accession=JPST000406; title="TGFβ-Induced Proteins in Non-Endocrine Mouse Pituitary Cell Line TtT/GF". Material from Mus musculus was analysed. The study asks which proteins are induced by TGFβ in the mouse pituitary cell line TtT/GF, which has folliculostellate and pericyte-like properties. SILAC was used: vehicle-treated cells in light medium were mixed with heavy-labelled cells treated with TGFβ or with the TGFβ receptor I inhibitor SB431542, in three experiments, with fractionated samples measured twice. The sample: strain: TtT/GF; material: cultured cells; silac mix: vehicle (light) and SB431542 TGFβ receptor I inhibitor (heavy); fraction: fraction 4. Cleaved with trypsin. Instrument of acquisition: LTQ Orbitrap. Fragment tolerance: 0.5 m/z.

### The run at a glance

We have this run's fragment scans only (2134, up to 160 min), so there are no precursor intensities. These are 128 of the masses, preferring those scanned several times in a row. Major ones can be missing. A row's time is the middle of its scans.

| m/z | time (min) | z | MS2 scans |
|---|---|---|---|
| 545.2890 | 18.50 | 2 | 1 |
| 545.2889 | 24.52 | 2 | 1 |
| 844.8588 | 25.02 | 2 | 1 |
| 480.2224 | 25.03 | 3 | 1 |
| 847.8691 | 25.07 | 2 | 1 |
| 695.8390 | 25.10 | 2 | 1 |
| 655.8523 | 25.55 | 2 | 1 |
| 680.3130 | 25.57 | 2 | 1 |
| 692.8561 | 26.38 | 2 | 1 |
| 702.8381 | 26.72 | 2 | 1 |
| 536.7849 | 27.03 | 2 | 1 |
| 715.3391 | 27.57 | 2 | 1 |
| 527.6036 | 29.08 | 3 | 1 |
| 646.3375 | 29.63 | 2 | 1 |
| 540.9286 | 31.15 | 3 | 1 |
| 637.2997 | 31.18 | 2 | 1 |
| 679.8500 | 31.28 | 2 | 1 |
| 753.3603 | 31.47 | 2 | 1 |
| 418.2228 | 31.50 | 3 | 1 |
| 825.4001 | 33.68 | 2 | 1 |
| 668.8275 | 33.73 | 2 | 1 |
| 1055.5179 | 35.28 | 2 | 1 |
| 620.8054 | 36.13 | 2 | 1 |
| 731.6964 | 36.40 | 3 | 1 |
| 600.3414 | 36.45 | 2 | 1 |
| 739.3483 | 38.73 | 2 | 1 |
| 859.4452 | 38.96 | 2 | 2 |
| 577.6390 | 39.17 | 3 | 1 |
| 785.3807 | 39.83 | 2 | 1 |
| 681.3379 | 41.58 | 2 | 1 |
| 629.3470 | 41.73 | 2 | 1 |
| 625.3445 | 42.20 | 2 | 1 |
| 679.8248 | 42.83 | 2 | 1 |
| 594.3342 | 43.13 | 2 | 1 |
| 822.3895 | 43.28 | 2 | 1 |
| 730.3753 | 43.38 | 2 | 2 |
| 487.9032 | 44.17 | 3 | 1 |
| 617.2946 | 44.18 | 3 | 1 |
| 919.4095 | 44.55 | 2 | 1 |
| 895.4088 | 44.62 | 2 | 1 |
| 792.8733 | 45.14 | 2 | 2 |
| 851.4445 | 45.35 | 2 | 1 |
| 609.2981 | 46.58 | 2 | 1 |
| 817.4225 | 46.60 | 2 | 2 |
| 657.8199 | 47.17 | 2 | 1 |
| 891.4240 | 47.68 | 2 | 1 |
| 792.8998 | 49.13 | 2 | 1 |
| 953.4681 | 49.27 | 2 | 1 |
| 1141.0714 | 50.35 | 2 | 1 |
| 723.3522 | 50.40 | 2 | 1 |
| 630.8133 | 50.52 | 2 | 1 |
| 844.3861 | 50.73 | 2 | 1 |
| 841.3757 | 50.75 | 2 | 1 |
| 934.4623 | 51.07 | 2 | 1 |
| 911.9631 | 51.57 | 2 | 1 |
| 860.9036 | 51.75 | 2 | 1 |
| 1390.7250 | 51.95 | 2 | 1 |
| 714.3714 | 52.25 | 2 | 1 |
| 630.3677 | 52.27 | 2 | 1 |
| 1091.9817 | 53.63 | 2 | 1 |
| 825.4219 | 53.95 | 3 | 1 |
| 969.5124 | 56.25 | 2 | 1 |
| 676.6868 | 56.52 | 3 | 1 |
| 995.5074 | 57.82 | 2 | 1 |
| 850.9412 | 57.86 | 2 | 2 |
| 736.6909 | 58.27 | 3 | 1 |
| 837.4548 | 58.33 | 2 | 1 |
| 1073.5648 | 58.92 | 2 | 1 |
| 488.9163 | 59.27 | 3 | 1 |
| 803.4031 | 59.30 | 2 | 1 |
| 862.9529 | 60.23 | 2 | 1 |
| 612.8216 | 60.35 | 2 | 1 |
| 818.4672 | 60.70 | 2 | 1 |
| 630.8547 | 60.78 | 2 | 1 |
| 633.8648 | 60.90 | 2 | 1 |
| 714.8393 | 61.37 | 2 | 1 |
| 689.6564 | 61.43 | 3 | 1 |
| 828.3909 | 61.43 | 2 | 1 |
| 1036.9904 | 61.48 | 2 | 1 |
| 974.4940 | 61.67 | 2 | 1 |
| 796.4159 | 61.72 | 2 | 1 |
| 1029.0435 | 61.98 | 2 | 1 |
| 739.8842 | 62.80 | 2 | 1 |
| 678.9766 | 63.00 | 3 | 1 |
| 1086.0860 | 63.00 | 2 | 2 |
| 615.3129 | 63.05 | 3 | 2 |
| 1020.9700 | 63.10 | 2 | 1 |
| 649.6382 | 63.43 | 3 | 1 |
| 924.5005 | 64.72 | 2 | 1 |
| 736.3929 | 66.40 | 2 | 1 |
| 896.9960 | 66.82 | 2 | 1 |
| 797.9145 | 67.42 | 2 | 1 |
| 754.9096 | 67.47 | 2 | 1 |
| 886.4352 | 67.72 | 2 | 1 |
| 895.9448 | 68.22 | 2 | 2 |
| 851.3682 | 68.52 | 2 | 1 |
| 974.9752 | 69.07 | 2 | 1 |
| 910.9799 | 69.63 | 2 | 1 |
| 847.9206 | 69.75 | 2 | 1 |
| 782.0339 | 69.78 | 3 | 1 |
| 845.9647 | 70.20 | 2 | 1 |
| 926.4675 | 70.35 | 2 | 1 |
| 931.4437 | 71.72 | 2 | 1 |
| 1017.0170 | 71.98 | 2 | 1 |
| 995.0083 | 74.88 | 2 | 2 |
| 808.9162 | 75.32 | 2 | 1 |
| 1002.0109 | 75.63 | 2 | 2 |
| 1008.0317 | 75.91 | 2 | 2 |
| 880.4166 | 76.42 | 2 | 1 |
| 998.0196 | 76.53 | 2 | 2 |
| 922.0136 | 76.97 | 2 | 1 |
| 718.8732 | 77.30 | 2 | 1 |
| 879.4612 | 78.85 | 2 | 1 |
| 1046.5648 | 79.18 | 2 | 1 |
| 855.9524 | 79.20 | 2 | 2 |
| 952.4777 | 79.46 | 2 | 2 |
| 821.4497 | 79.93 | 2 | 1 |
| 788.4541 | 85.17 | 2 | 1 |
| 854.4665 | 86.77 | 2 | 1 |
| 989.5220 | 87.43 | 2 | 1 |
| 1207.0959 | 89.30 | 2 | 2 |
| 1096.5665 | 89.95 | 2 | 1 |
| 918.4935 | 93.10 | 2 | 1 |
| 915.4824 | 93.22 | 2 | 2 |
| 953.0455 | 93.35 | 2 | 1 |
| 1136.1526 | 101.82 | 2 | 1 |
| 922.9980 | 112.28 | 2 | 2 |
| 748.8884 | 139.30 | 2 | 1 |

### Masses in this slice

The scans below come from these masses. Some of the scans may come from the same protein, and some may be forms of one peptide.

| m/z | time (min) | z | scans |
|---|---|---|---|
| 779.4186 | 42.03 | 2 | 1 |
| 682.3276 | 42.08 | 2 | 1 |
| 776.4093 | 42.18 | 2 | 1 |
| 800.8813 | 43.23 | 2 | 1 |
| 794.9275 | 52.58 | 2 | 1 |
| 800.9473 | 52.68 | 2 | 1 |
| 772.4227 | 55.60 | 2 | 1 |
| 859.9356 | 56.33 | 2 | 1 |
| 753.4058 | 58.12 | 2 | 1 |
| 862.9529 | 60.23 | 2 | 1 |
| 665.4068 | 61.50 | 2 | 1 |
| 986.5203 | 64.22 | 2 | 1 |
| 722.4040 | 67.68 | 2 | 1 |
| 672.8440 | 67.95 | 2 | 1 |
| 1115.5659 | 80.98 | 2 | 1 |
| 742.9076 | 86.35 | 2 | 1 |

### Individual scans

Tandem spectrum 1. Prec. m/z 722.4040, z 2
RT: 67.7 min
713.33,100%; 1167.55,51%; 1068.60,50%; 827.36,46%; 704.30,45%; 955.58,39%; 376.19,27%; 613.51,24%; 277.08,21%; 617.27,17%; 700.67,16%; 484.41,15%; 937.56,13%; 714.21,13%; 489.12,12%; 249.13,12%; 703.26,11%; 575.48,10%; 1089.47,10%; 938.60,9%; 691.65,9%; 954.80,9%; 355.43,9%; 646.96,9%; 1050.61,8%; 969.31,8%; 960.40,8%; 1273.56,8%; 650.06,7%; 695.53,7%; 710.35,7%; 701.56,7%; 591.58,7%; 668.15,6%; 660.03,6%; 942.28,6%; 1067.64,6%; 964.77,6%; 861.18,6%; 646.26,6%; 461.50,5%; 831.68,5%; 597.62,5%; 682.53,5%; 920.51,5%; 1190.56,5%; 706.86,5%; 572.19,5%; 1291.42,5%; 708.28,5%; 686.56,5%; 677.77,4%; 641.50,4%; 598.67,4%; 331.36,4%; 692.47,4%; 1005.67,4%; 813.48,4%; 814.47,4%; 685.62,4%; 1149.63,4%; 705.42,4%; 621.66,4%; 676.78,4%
ID: LYVIQTLEETTK[Label:13C(6)]
Conf.: 0.99
Source protein: TBC1 domain family member 8B (Tbc1d8b, A3KGB4)
Matched peaks:
mz,ion
249.13,a2
277.08,b2
376.19,b3
484.41,y4
489.12,b4
575.48,y10-H2O 2+
613.51,y5
617.27,b5
708.28,y6-H2O
713.33,p-H2O 2+
813.48,b7-H2O
827.36,y7
937.56,y8-H2O
938.60,y8-H2O isotope
955.58,y8
960.40,b8
1050.61,y9-H2O
1068.60,y9
1089.47,b9
1149.63,y10-H2O
1167.55,y10
1190.56,b10
1273.56,b11-H2O

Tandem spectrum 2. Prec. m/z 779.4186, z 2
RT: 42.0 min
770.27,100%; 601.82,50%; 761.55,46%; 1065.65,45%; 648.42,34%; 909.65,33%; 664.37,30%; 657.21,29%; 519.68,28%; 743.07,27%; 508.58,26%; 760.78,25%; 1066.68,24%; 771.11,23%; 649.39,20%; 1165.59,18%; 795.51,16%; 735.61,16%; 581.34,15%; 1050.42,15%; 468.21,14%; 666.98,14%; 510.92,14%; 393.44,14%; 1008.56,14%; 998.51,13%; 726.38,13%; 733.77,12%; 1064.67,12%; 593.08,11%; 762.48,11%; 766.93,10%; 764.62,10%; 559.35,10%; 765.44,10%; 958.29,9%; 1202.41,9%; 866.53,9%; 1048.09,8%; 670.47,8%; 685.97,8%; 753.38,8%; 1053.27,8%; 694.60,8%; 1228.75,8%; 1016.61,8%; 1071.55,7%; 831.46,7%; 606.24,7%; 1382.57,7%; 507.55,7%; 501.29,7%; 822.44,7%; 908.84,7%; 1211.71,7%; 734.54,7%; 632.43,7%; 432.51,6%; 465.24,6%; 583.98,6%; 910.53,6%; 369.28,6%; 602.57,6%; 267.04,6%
ID: LIEHGVNTADDLVR[Label:13C(6)]
Conf.: 0.99
Source protein: Cytokine receptor-like factor 3 (Crlf3, Q9Z2L7)
Matched peaks:
mz,ion
393.44,y3
465.24,a4
601.82,y11 2+
632.43,b6-NH3
649.39,b6
694.60,y6
770.27,p-H2O 2+
795.51,y7
909.65,y8
910.53,y8 isotope
1008.56,y9
1065.65,y10
1066.68,y10 isotope
1165.59,b11

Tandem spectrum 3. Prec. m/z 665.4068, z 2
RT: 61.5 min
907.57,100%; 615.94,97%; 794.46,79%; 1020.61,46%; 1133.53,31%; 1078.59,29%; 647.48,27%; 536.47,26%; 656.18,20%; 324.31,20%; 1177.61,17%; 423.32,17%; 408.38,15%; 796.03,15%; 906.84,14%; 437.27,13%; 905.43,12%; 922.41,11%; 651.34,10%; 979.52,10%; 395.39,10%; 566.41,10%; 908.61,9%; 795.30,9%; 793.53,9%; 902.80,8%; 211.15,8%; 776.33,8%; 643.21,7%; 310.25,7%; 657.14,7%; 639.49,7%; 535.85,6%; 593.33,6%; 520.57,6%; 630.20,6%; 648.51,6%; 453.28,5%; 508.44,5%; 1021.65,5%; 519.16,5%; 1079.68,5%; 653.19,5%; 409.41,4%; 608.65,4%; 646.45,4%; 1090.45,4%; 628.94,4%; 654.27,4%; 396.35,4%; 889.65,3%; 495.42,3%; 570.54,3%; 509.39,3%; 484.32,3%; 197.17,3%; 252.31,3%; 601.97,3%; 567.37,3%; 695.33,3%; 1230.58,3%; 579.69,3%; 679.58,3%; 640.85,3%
ID: VPLLLEEQGVVK[Label:13C(6)]
Conf.: 0.99
Source protein: CTP synthase 2 (Ctps2, P70303)
Matched peaks:
mz,ion
197.17,b2
252.31,y2
310.25,b3
324.31,y6-H2O 2+
395.39,a4
408.38,y4
409.41,y4 isotope
423.32,b4
508.44,a5
536.47,b5 or y5
615.94,y11 2+
647.48,b6-H2O or y6-H2O
656.18,p-H2O 2+
794.46,y7
795.30,y7 isotope
905.43,b8-NH3
907.57,y8
908.61,y8 isotope
922.41,b8
979.52,b9
1020.61,y9
1021.65,y9 isotope
1078.59,b10
1079.68,b10 isotope
1133.53,y10
1177.61,b11

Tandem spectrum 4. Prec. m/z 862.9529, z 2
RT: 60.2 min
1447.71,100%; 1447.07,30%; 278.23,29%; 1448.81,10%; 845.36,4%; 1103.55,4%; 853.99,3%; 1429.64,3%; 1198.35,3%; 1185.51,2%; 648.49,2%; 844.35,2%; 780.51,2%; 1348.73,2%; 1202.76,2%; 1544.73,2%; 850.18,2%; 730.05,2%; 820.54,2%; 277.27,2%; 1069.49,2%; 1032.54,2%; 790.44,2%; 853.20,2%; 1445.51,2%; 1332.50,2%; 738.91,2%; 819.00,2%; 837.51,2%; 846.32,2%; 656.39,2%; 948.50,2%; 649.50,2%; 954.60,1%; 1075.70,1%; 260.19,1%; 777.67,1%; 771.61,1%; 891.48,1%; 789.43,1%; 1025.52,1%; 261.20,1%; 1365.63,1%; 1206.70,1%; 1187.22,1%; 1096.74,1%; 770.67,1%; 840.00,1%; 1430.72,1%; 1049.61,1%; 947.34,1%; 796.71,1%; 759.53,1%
ID: FLVYVANFDEK[Label:13C(6)]DPR[Label:13C(6)]
Conf.: 0.99
Source protein: Rab GDP dissociation inhibitor beta (Gdi2, Q61598)
Matched peaks:
mz,ion
278.23,y2
656.39,y5
780.51,y13-H2O 2+
853.99,p-H2O 2+
1069.49,b9
1103.55,y9
1185.51,y10-NH3
1202.76,y10
1348.73,y11-NH3
1429.64,b12-H2O
1447.71,b12
1448.81,b12 isotope
1544.73,b13

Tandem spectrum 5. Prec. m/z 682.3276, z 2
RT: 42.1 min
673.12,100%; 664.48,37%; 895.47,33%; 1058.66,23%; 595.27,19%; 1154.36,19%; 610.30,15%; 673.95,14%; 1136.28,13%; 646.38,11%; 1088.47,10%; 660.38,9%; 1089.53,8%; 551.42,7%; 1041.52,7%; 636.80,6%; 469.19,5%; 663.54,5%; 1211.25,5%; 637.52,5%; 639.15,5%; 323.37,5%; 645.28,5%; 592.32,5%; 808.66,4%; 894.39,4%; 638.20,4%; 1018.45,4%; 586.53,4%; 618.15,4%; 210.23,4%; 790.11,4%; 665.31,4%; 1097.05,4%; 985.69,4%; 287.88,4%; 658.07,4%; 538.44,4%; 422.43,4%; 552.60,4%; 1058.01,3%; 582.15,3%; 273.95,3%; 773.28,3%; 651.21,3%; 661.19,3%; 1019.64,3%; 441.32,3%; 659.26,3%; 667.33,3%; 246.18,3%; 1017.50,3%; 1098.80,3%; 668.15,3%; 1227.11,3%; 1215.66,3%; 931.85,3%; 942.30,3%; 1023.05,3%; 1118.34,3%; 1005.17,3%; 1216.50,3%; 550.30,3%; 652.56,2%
ID: SSMYSQEEVLGK[Label:13C(6)]
Conf.: 0.99
Source protein: Nuclear pore complex protein Nup133 (Nup133, Q8R0G9)
Matched peaks:
mz,ion
210.23,y2
323.37,y3
422.43,y4
441.32,a4
469.19,b4
551.42,y5
595.27,y10 2+
667.33,b6-NH3
673.12,p-H2O 2+
808.66,y7
895.47,y8
942.30,b8
1058.66,y9
1154.36,b10

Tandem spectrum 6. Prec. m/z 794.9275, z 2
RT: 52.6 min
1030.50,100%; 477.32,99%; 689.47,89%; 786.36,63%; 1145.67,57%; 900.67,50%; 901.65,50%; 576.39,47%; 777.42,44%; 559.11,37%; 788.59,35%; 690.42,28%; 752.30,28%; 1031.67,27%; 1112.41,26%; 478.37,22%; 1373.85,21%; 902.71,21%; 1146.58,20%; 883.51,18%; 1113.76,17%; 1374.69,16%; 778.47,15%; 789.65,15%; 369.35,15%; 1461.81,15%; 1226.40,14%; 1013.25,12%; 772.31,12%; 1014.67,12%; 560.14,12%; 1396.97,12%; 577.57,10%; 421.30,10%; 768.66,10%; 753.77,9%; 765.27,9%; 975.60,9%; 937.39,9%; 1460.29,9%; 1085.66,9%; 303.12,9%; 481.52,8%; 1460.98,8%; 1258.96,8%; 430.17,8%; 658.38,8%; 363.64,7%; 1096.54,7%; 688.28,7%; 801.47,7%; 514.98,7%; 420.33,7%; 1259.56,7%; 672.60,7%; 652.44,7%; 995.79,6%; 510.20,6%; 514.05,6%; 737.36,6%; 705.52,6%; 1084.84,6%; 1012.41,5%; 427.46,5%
ID: KSDIDEIVLVGGSTR
Conf.: 0.99
Source protein: Endoplasmic reticulum chaperone BiP (Hspa5, P20029)
Matched peaks:
mz,ion
303.12,a3
420.33,y4
427.46,b4-NH3
477.32,y5
478.37,y5 isotope
576.39,y6
577.57,y6 isotope
688.28,b6
689.47,y7
690.42,y7 isotope
786.36,p-H2O 2+
788.59,y8
789.65,y8 isotope
801.47,b7
883.51,b8-NH3
900.67,b8
901.65,y9
902.71,y9 isotope
1030.50,y10
1031.67,y10 isotope
1084.84,a10
1145.67,y11
1146.58,y11 isotope
1373.85,y13
1374.69,y13 isotope

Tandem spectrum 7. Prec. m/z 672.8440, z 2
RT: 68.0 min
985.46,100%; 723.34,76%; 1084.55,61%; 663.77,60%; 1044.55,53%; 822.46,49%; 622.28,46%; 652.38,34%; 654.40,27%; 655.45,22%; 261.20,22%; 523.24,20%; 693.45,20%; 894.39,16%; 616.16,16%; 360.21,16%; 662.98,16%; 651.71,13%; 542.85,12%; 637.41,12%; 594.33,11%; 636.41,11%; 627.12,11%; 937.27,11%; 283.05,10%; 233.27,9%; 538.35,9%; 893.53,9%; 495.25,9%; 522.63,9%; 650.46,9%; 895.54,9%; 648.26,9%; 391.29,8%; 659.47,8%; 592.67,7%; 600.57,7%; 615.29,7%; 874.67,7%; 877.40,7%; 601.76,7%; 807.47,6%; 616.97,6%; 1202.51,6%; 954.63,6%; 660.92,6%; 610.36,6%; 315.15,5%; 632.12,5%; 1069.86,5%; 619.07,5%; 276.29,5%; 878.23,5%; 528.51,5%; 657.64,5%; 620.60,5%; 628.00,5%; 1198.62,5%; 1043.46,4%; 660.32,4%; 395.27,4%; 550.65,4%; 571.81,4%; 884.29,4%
Compared with scan 4, this peptide measures about 380.22 Da lighter. Shifted by that mass: that scan's y5 to 276.29 (y2 here), y9 to 723.34 (y6 here), y10 to 822.46 (y7 here).
ID: FLVYVANFDEK
Conf.: 0.99
Source protein: Rab GDP dissociation inhibitor beta (Gdi2, Q61598)
Matched peaks:
mz,ion
233.27,a2
261.20,b2
276.29,y2
360.21,b3
391.29,y3
495.25,a4
523.24,b4
538.35,y4
542.85,y9 2+
622.28,b5
652.38,y5
663.77,p-H2O 2+
693.45,b6
723.34,y6
807.47,b7
822.46,y7
954.63,b8
985.46,y8
1084.55,y9
1198.62,b10

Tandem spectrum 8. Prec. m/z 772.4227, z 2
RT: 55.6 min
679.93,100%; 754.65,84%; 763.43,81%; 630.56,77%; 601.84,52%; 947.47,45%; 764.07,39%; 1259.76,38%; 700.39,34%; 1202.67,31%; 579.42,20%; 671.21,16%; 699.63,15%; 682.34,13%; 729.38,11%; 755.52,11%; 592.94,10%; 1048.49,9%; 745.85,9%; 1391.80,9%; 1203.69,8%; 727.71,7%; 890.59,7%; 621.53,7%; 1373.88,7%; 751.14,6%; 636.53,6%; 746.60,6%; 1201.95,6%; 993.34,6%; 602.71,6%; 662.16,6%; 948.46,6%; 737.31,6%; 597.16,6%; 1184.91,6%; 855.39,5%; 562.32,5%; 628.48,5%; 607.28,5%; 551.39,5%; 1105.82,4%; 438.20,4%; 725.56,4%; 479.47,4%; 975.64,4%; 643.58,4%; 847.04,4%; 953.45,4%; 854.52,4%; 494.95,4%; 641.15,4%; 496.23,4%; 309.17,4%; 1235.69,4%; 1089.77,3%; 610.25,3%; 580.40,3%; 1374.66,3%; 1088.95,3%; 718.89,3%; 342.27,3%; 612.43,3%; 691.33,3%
ID: GQVGPGTGPLELEGVK[Label:13C(6)]
Conf.: 0.99
Source protein: Vasorin (Vasn, Q9CZT5)
Matched peaks:
mz,ion
309.17,y3
342.27,b4
438.20,y4
496.23,b6
551.39,y5
579.42,b7-H2O
592.94,y12-H2O 2+
597.16,b7
601.84,y12 2+
630.56,y13 2+
671.21,y14-H2O 2+
679.93,y14 2+
763.43,p-H2O 2+
890.59,y8
947.47,y9
948.46,y9 isotope
993.34,b11
1048.49,y10
1202.67,y12
1203.69,y12 isotope
1235.69,b13
1259.76,y13
1391.80,b15

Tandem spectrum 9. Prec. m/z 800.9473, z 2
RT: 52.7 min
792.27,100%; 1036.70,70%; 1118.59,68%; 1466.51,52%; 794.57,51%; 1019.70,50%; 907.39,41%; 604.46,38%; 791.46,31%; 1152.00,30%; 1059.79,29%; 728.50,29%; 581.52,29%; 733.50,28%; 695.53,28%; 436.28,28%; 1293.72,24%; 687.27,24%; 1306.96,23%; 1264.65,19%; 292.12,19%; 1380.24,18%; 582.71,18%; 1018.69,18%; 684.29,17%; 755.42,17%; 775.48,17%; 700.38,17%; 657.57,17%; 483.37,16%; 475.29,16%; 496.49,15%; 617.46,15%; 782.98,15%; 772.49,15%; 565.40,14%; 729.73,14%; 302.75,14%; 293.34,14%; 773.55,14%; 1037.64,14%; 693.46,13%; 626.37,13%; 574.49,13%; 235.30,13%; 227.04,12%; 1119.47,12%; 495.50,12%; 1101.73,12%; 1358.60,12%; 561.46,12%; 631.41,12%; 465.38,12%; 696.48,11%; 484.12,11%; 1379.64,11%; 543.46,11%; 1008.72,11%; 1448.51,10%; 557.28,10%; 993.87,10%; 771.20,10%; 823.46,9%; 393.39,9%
ID: K[Label:13C(6)]SDIDEIVLVGGSTR[Label:13C(6)]
Conf.: 0.99
Source protein: Endoplasmic reticulum chaperone BiP (Hspa5, P20029)
Matched peaks:
mz,ion
465.38,y5-H2O
483.37,y5
565.40,b5
695.53,y7
696.48,y7 isotope
792.27,p-H2O 2+
794.57,y8
907.39,y9
1018.69,y10-H2O
1019.70,b9
1036.70,y10
1037.64,y10 isotope
1101.73,b10-NH3
1118.59,b10
1119.47,b10 isotope
1152.00,y11
1264.65,y12
1379.64,y13
1466.51,y14

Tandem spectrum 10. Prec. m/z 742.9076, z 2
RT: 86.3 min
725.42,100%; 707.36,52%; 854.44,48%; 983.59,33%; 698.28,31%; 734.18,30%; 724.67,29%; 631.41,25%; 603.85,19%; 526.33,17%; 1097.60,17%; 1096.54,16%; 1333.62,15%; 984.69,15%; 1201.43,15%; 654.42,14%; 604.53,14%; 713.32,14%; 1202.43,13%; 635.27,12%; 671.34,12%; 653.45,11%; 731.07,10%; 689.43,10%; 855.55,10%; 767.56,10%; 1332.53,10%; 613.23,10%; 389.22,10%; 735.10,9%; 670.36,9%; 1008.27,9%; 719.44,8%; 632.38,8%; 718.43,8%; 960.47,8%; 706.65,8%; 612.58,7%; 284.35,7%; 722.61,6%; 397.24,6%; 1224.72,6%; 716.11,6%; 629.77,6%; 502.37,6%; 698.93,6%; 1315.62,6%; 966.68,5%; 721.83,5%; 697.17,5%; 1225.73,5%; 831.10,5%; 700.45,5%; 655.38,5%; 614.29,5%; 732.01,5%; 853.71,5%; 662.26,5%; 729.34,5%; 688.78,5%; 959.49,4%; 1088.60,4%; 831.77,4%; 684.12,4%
ID: FLQLESLQELMK[Label:13C(6)]
Conf.: 0.99
Source protein: Golgi-specific brefeldin A-resistance guanine nucleotide exchange factor 1 (Gbf1, Q6DFZ1)
Matched peaks:
mz,ion
284.35,y2
389.22,b3
397.24,y3
502.37,b4
526.33,y4
603.85,y10-H2O 2+
613.23,b5-H2O or y10 2+
631.41,b5
632.38,b5 isotope
654.42,y5
655.38,y5 isotope
700.45,b6-H2O
718.43,b6
734.18,p-H2O 2+
767.56,y6
854.44,y7
855.55,y7 isotope
959.49,b8
983.59,y8
984.69,y8 isotope
1088.60,b9
1096.54,y9
1224.72,y10
1225.73,y10 isotope
1315.62,b11-NH3

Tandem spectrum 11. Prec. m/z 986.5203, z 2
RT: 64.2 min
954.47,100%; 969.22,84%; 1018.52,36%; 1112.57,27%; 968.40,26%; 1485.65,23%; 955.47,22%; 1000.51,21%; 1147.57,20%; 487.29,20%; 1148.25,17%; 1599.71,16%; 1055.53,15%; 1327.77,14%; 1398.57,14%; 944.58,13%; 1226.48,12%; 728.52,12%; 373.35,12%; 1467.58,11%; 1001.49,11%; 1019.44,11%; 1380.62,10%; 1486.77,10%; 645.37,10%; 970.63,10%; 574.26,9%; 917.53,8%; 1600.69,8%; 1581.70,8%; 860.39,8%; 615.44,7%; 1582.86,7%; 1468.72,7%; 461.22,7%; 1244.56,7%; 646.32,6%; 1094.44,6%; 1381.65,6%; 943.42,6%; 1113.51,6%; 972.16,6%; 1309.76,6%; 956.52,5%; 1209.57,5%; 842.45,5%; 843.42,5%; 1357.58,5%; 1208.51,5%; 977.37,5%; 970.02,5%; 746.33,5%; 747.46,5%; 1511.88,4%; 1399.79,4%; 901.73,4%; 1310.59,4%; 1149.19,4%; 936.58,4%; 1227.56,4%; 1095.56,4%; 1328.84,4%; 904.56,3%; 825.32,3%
ID: ALYLIATNGTPELQNPEK
Conf.: 0.99
Source protein: Serine/threonine-protein kinase PAK 1 (Pak1, O88643) (or a close relative)
Matched peaks:
mz,ion
373.35,y3
461.22,b4
487.29,y4
574.26,b5
615.44,y5
645.37,b6
728.52,y6 or b7-H2O
746.33,b7
842.45,b8-H2O
860.39,b8
917.53,b9
936.58,y8-H2O
954.47,y8
955.47,y8 isotope
1000.51,b10-H2O
1018.52,b10
1019.44,b10 isotope
1055.53,y9
1094.44,y10-H2O
1112.57,y10
1113.51,y10 isotope
1208.51,y11-H2O
1209.57,y11-NH3
1226.48,y11
1244.56,b12
1309.76,y12-H2O
1327.77,y12
1328.84,y12 isotope
1357.58,b13
1380.62,y13-H2O
1398.57,y13
1467.58,b14-H2O
1485.65,b14
1486.77,b14 isotope
1511.88,y14
1581.70,b15-H2O
1599.71,b15
1600.69,b15 isotope

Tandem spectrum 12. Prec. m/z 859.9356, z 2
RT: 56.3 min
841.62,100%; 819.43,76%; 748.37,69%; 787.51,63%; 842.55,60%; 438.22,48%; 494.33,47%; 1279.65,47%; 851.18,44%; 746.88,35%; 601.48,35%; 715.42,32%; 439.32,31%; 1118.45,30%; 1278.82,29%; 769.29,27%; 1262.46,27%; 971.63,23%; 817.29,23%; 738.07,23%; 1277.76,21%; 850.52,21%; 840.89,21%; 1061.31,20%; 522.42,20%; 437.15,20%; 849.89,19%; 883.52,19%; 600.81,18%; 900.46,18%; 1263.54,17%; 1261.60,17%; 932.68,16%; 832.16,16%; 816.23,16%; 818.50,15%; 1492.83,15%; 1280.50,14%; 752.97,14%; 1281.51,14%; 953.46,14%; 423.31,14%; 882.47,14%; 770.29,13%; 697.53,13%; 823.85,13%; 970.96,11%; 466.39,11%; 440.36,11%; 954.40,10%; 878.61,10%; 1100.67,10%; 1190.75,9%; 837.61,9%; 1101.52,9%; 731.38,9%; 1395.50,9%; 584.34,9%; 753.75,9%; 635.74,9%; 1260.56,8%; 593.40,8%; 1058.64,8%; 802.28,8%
ID: LITNSEEIAFYNGNK[Label:13C(6)]
Conf.: 0.99
Source protein: ATP-binding cassette sub-family D member 3 (Abcd3, P55096)
Matched peaks:
mz,ion
438.22,y4
584.34,y5-NH3
601.48,y5
731.38,y6-NH3
746.88,y13 2+
748.37,y6
769.29,b7-H2O
770.29,b7-H2O isotope
787.51,b7
802.28,y7-NH3
819.43,y7
851.18,p-H2O 2+
882.47,b8-H2O
883.52,b8-NH3
900.46,b8
932.68,y8
953.46,b9-H2O
954.40,b9-H2O isotope
971.63,b9
1061.31,y9
1100.67,b10-H2O
1118.45,b10
1190.75,y10
1260.56,y11-NH3
1277.76,y11
1492.83,y13

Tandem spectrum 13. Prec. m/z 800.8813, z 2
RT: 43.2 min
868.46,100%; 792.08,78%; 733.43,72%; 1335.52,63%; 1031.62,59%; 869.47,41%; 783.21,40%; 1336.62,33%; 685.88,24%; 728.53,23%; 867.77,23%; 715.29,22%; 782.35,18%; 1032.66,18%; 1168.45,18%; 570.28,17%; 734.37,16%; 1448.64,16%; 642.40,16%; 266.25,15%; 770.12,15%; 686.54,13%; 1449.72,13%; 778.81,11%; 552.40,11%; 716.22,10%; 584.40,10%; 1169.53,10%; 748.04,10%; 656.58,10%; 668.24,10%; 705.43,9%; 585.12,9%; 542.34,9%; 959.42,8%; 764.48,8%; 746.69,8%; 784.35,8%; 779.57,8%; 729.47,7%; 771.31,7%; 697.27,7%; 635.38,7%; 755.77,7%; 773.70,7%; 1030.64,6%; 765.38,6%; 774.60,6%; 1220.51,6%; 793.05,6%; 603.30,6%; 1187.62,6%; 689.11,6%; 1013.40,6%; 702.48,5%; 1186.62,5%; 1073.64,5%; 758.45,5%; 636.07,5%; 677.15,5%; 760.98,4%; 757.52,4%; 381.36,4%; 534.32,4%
ID: TETTHYPENFDLK[Label:13C(6)]
Conf.: 0.99
Source protein: DNA topoisomerase 3-beta-1 (Top3b, Q9Z321)
Matched peaks:
mz,ion
266.25,y2
381.36,y3
542.34,a5
552.40,b5-H2O
570.28,b5
585.12,y9 2+
635.38,y10 2+
642.40,y5
685.88,y11 2+
715.29,b6-H2O
716.22,b6-H2O isotope
733.43,b6
734.37,b6 isotope
792.08,p-H2O 2+
868.46,y7
869.47,y7 isotope
959.42,b8
1031.62,y8
1032.66,y8 isotope
1073.64,b9
1168.45,y9
1169.53,y9 isotope
1220.51,b10
1335.52,b11
1336.62,b11 isotope
1448.64,b12
1449.72,b12 isotope

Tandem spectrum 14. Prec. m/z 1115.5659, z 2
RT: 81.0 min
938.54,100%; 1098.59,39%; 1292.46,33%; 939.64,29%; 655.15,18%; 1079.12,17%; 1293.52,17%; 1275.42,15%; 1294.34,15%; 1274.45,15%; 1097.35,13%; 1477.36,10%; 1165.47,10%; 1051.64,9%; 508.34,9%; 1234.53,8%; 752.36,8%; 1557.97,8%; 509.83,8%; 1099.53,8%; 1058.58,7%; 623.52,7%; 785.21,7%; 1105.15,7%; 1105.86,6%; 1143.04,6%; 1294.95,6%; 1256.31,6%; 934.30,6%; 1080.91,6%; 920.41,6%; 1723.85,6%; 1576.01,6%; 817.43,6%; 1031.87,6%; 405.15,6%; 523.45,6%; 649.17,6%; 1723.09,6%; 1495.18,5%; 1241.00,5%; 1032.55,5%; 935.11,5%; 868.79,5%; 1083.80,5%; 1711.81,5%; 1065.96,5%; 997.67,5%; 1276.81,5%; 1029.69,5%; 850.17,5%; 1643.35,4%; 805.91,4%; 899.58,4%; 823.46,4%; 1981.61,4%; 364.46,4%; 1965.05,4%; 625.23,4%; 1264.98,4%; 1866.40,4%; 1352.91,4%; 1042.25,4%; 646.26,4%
ID: FTALSSESIENLPSVFGSNPK[Label:13C(6)]
Conf.: 0.99
Source protein: Golgi-specific brefeldin A-resistance guanine nucleotide exchange factor 1 (Gbf1, Q6DFZ1)
Matched peaks:
mz,ion
405.15,a4
508.34,y5
655.15,y6
899.58,y17 2+
920.41,y9-H2O
938.54,y9
939.64,y9 isotope
1051.64,y10
1165.47,y11
1274.45,b12-H2O
1275.42,b12-NH3
1292.46,b12
1293.52,b12 isotope

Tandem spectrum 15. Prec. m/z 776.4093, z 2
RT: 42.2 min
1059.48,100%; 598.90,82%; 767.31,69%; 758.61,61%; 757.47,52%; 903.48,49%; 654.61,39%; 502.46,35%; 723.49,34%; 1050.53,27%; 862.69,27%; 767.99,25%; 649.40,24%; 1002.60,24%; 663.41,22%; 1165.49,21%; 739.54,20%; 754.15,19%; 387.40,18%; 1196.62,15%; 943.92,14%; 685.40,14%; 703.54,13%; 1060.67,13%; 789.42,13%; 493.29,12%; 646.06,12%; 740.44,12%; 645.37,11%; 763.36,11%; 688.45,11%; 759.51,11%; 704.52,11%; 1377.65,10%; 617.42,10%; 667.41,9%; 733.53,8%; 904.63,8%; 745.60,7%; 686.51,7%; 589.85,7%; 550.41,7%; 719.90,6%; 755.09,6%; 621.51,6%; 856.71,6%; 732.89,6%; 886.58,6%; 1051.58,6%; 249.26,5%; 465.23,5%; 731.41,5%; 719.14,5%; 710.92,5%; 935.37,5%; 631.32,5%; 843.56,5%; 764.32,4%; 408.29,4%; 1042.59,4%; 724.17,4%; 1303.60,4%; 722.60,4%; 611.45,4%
Compared with scan 2, the neutral mass is about 6.02 Da lighter. Recurring here: that scan's b6 and b11. Shifted by that mass: scan 2's y3 to 387.40, y6 to 688.45, y7 to 789.42, y8 to 903.48, y9 to 1002.60.
ID: LIEHGVNTADDLVR
Conf.: 0.99
Source protein: Cytokine receptor-like factor 3 (Crlf3, Q9Z2L7)
Matched peaks:
mz,ion
387.40,y3
465.23,a4
493.29,b4
502.46,y4
550.41,b5
589.85,y11-H2O 2+
598.90,y11 2+
617.42,y5
621.51,a6
631.32,b6-H2O
649.40,b6
663.41,y12 2+
688.45,y6
710.92,y13-H2O 2+
719.90,y13 2+
763.36,b7
764.32,b7 isotope
767.31,p-H2O 2+
789.42,y7
886.58,y8-NH3
903.48,y8
904.63,y8 isotope
935.37,b9
1002.60,y9
1042.59,y10-NH3
1050.53,b10
1051.58,b10 isotope
1059.48,y10
1060.67,y10 isotope
1165.49,b11
1196.62,y11
1377.65,b13

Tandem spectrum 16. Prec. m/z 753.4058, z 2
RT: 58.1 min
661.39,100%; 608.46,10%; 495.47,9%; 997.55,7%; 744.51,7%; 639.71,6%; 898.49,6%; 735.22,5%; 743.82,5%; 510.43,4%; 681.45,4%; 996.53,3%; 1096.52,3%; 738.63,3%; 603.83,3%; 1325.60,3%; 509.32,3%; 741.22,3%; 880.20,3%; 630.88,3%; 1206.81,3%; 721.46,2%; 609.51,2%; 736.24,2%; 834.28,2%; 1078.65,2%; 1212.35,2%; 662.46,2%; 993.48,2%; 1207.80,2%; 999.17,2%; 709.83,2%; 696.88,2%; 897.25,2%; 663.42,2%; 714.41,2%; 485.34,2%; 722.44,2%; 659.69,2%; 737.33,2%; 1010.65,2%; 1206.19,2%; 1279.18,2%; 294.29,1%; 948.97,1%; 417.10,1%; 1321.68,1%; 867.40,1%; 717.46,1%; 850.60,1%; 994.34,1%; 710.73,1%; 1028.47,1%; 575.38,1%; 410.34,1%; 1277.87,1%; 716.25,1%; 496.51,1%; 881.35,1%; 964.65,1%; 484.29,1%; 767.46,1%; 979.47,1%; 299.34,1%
ID: IAPGAVVC[Carbamidomethyl]VESEIR[Label:13C(6)]
Conf.: 0.99
Source protein: Dynactin subunit 6 (Dctn6, Q9WUB4)
Matched peaks:
mz,ion
509.32,b6
510.43,y4
608.46,b7
609.51,b7 isotope
661.39,y12 2+
721.46,y6-NH3
738.63,y6
744.51,p-H2O 2+
898.49,y7
996.53,b10
997.55,y8
1078.65,y9-H2O
1096.52,y9
1206.81,y11-H2O
1207.80,y11-H2O isotope
1325.60,b13

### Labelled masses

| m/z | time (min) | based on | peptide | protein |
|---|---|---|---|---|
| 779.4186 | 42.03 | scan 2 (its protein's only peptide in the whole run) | LIEHGVNTADDLVR[Label:13C(6)] | Crlf3 (rests on one peptide) |
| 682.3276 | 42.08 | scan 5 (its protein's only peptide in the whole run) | SSMYSQEEVLGK[Label:13C(6)] | Nup133 (rests on one peptide) |
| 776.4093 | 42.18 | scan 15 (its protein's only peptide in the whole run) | LIEHGVNTADDLVR | Crlf3 (rests on one peptide) |
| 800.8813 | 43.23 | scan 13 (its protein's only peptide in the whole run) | TETTHYPENFDLK[Label:13C(6)] | Top3b (rests on one peptide) |
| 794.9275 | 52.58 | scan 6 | KSDIDEIVLVGGSTR | Hspa5 |
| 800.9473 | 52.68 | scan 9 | K[Label:13C(6)]SDIDEIVLVGGSTR[Label:13C(6)] | Hspa5 |
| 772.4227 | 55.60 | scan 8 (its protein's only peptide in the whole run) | GQVGPGTGPLELEGVK[Label:13C(6)] | Vasn (rests on one peptide) |
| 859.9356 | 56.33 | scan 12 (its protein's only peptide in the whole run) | LITNSEEIAFYNGNK[Label:13C(6)] | Abcd3 (rests on one peptide) |
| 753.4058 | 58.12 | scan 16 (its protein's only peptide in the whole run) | IAPGAVVC[Carbamidomethyl]VESEIR[Label:13C(6)] | Dctn6 (rests on one peptide) |
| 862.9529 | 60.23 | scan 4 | FLVYVANFDEK[Label:13C(6)]DPR[Label:13C(6)] | Gdi2 |
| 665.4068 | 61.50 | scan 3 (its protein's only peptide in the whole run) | VPLLLEEQGVVK[Label:13C(6)] | Ctps2 (rests on one peptide) |
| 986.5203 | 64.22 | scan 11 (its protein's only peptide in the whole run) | ALYLIATNGTPELQNPEK | Pak1 (or a close relative) (rests on one peptide) |
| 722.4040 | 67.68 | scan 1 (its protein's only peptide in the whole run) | LYVIQTLEETTK[Label:13C(6)] | Tbc1d8b (rests on one peptide) |
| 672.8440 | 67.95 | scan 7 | FLVYVANFDEK | Gdi2 |
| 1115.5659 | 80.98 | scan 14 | FTALSSESIENLPSVFGSNPK[Label:13C(6)] | Gbf1 |
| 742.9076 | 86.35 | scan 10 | FLQLESLQELMK[Label:13C(6)] | Gbf1 |

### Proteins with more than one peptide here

- Scans 4 and 7: 2 peptides of Rab GDP dissociation inhibitor beta (Gdi2, Q61598). These scans cover residues 143-156 of its 445 residues.
- Scans 10 and 14: 2 peptides of Golgi-specific brefeldin A-resistance guanine nucleotide exchange factor 1 (Gbf1, Q6DFZ1). These scans cover residues 984-1004 and 1125-1136 of its 1861 residues.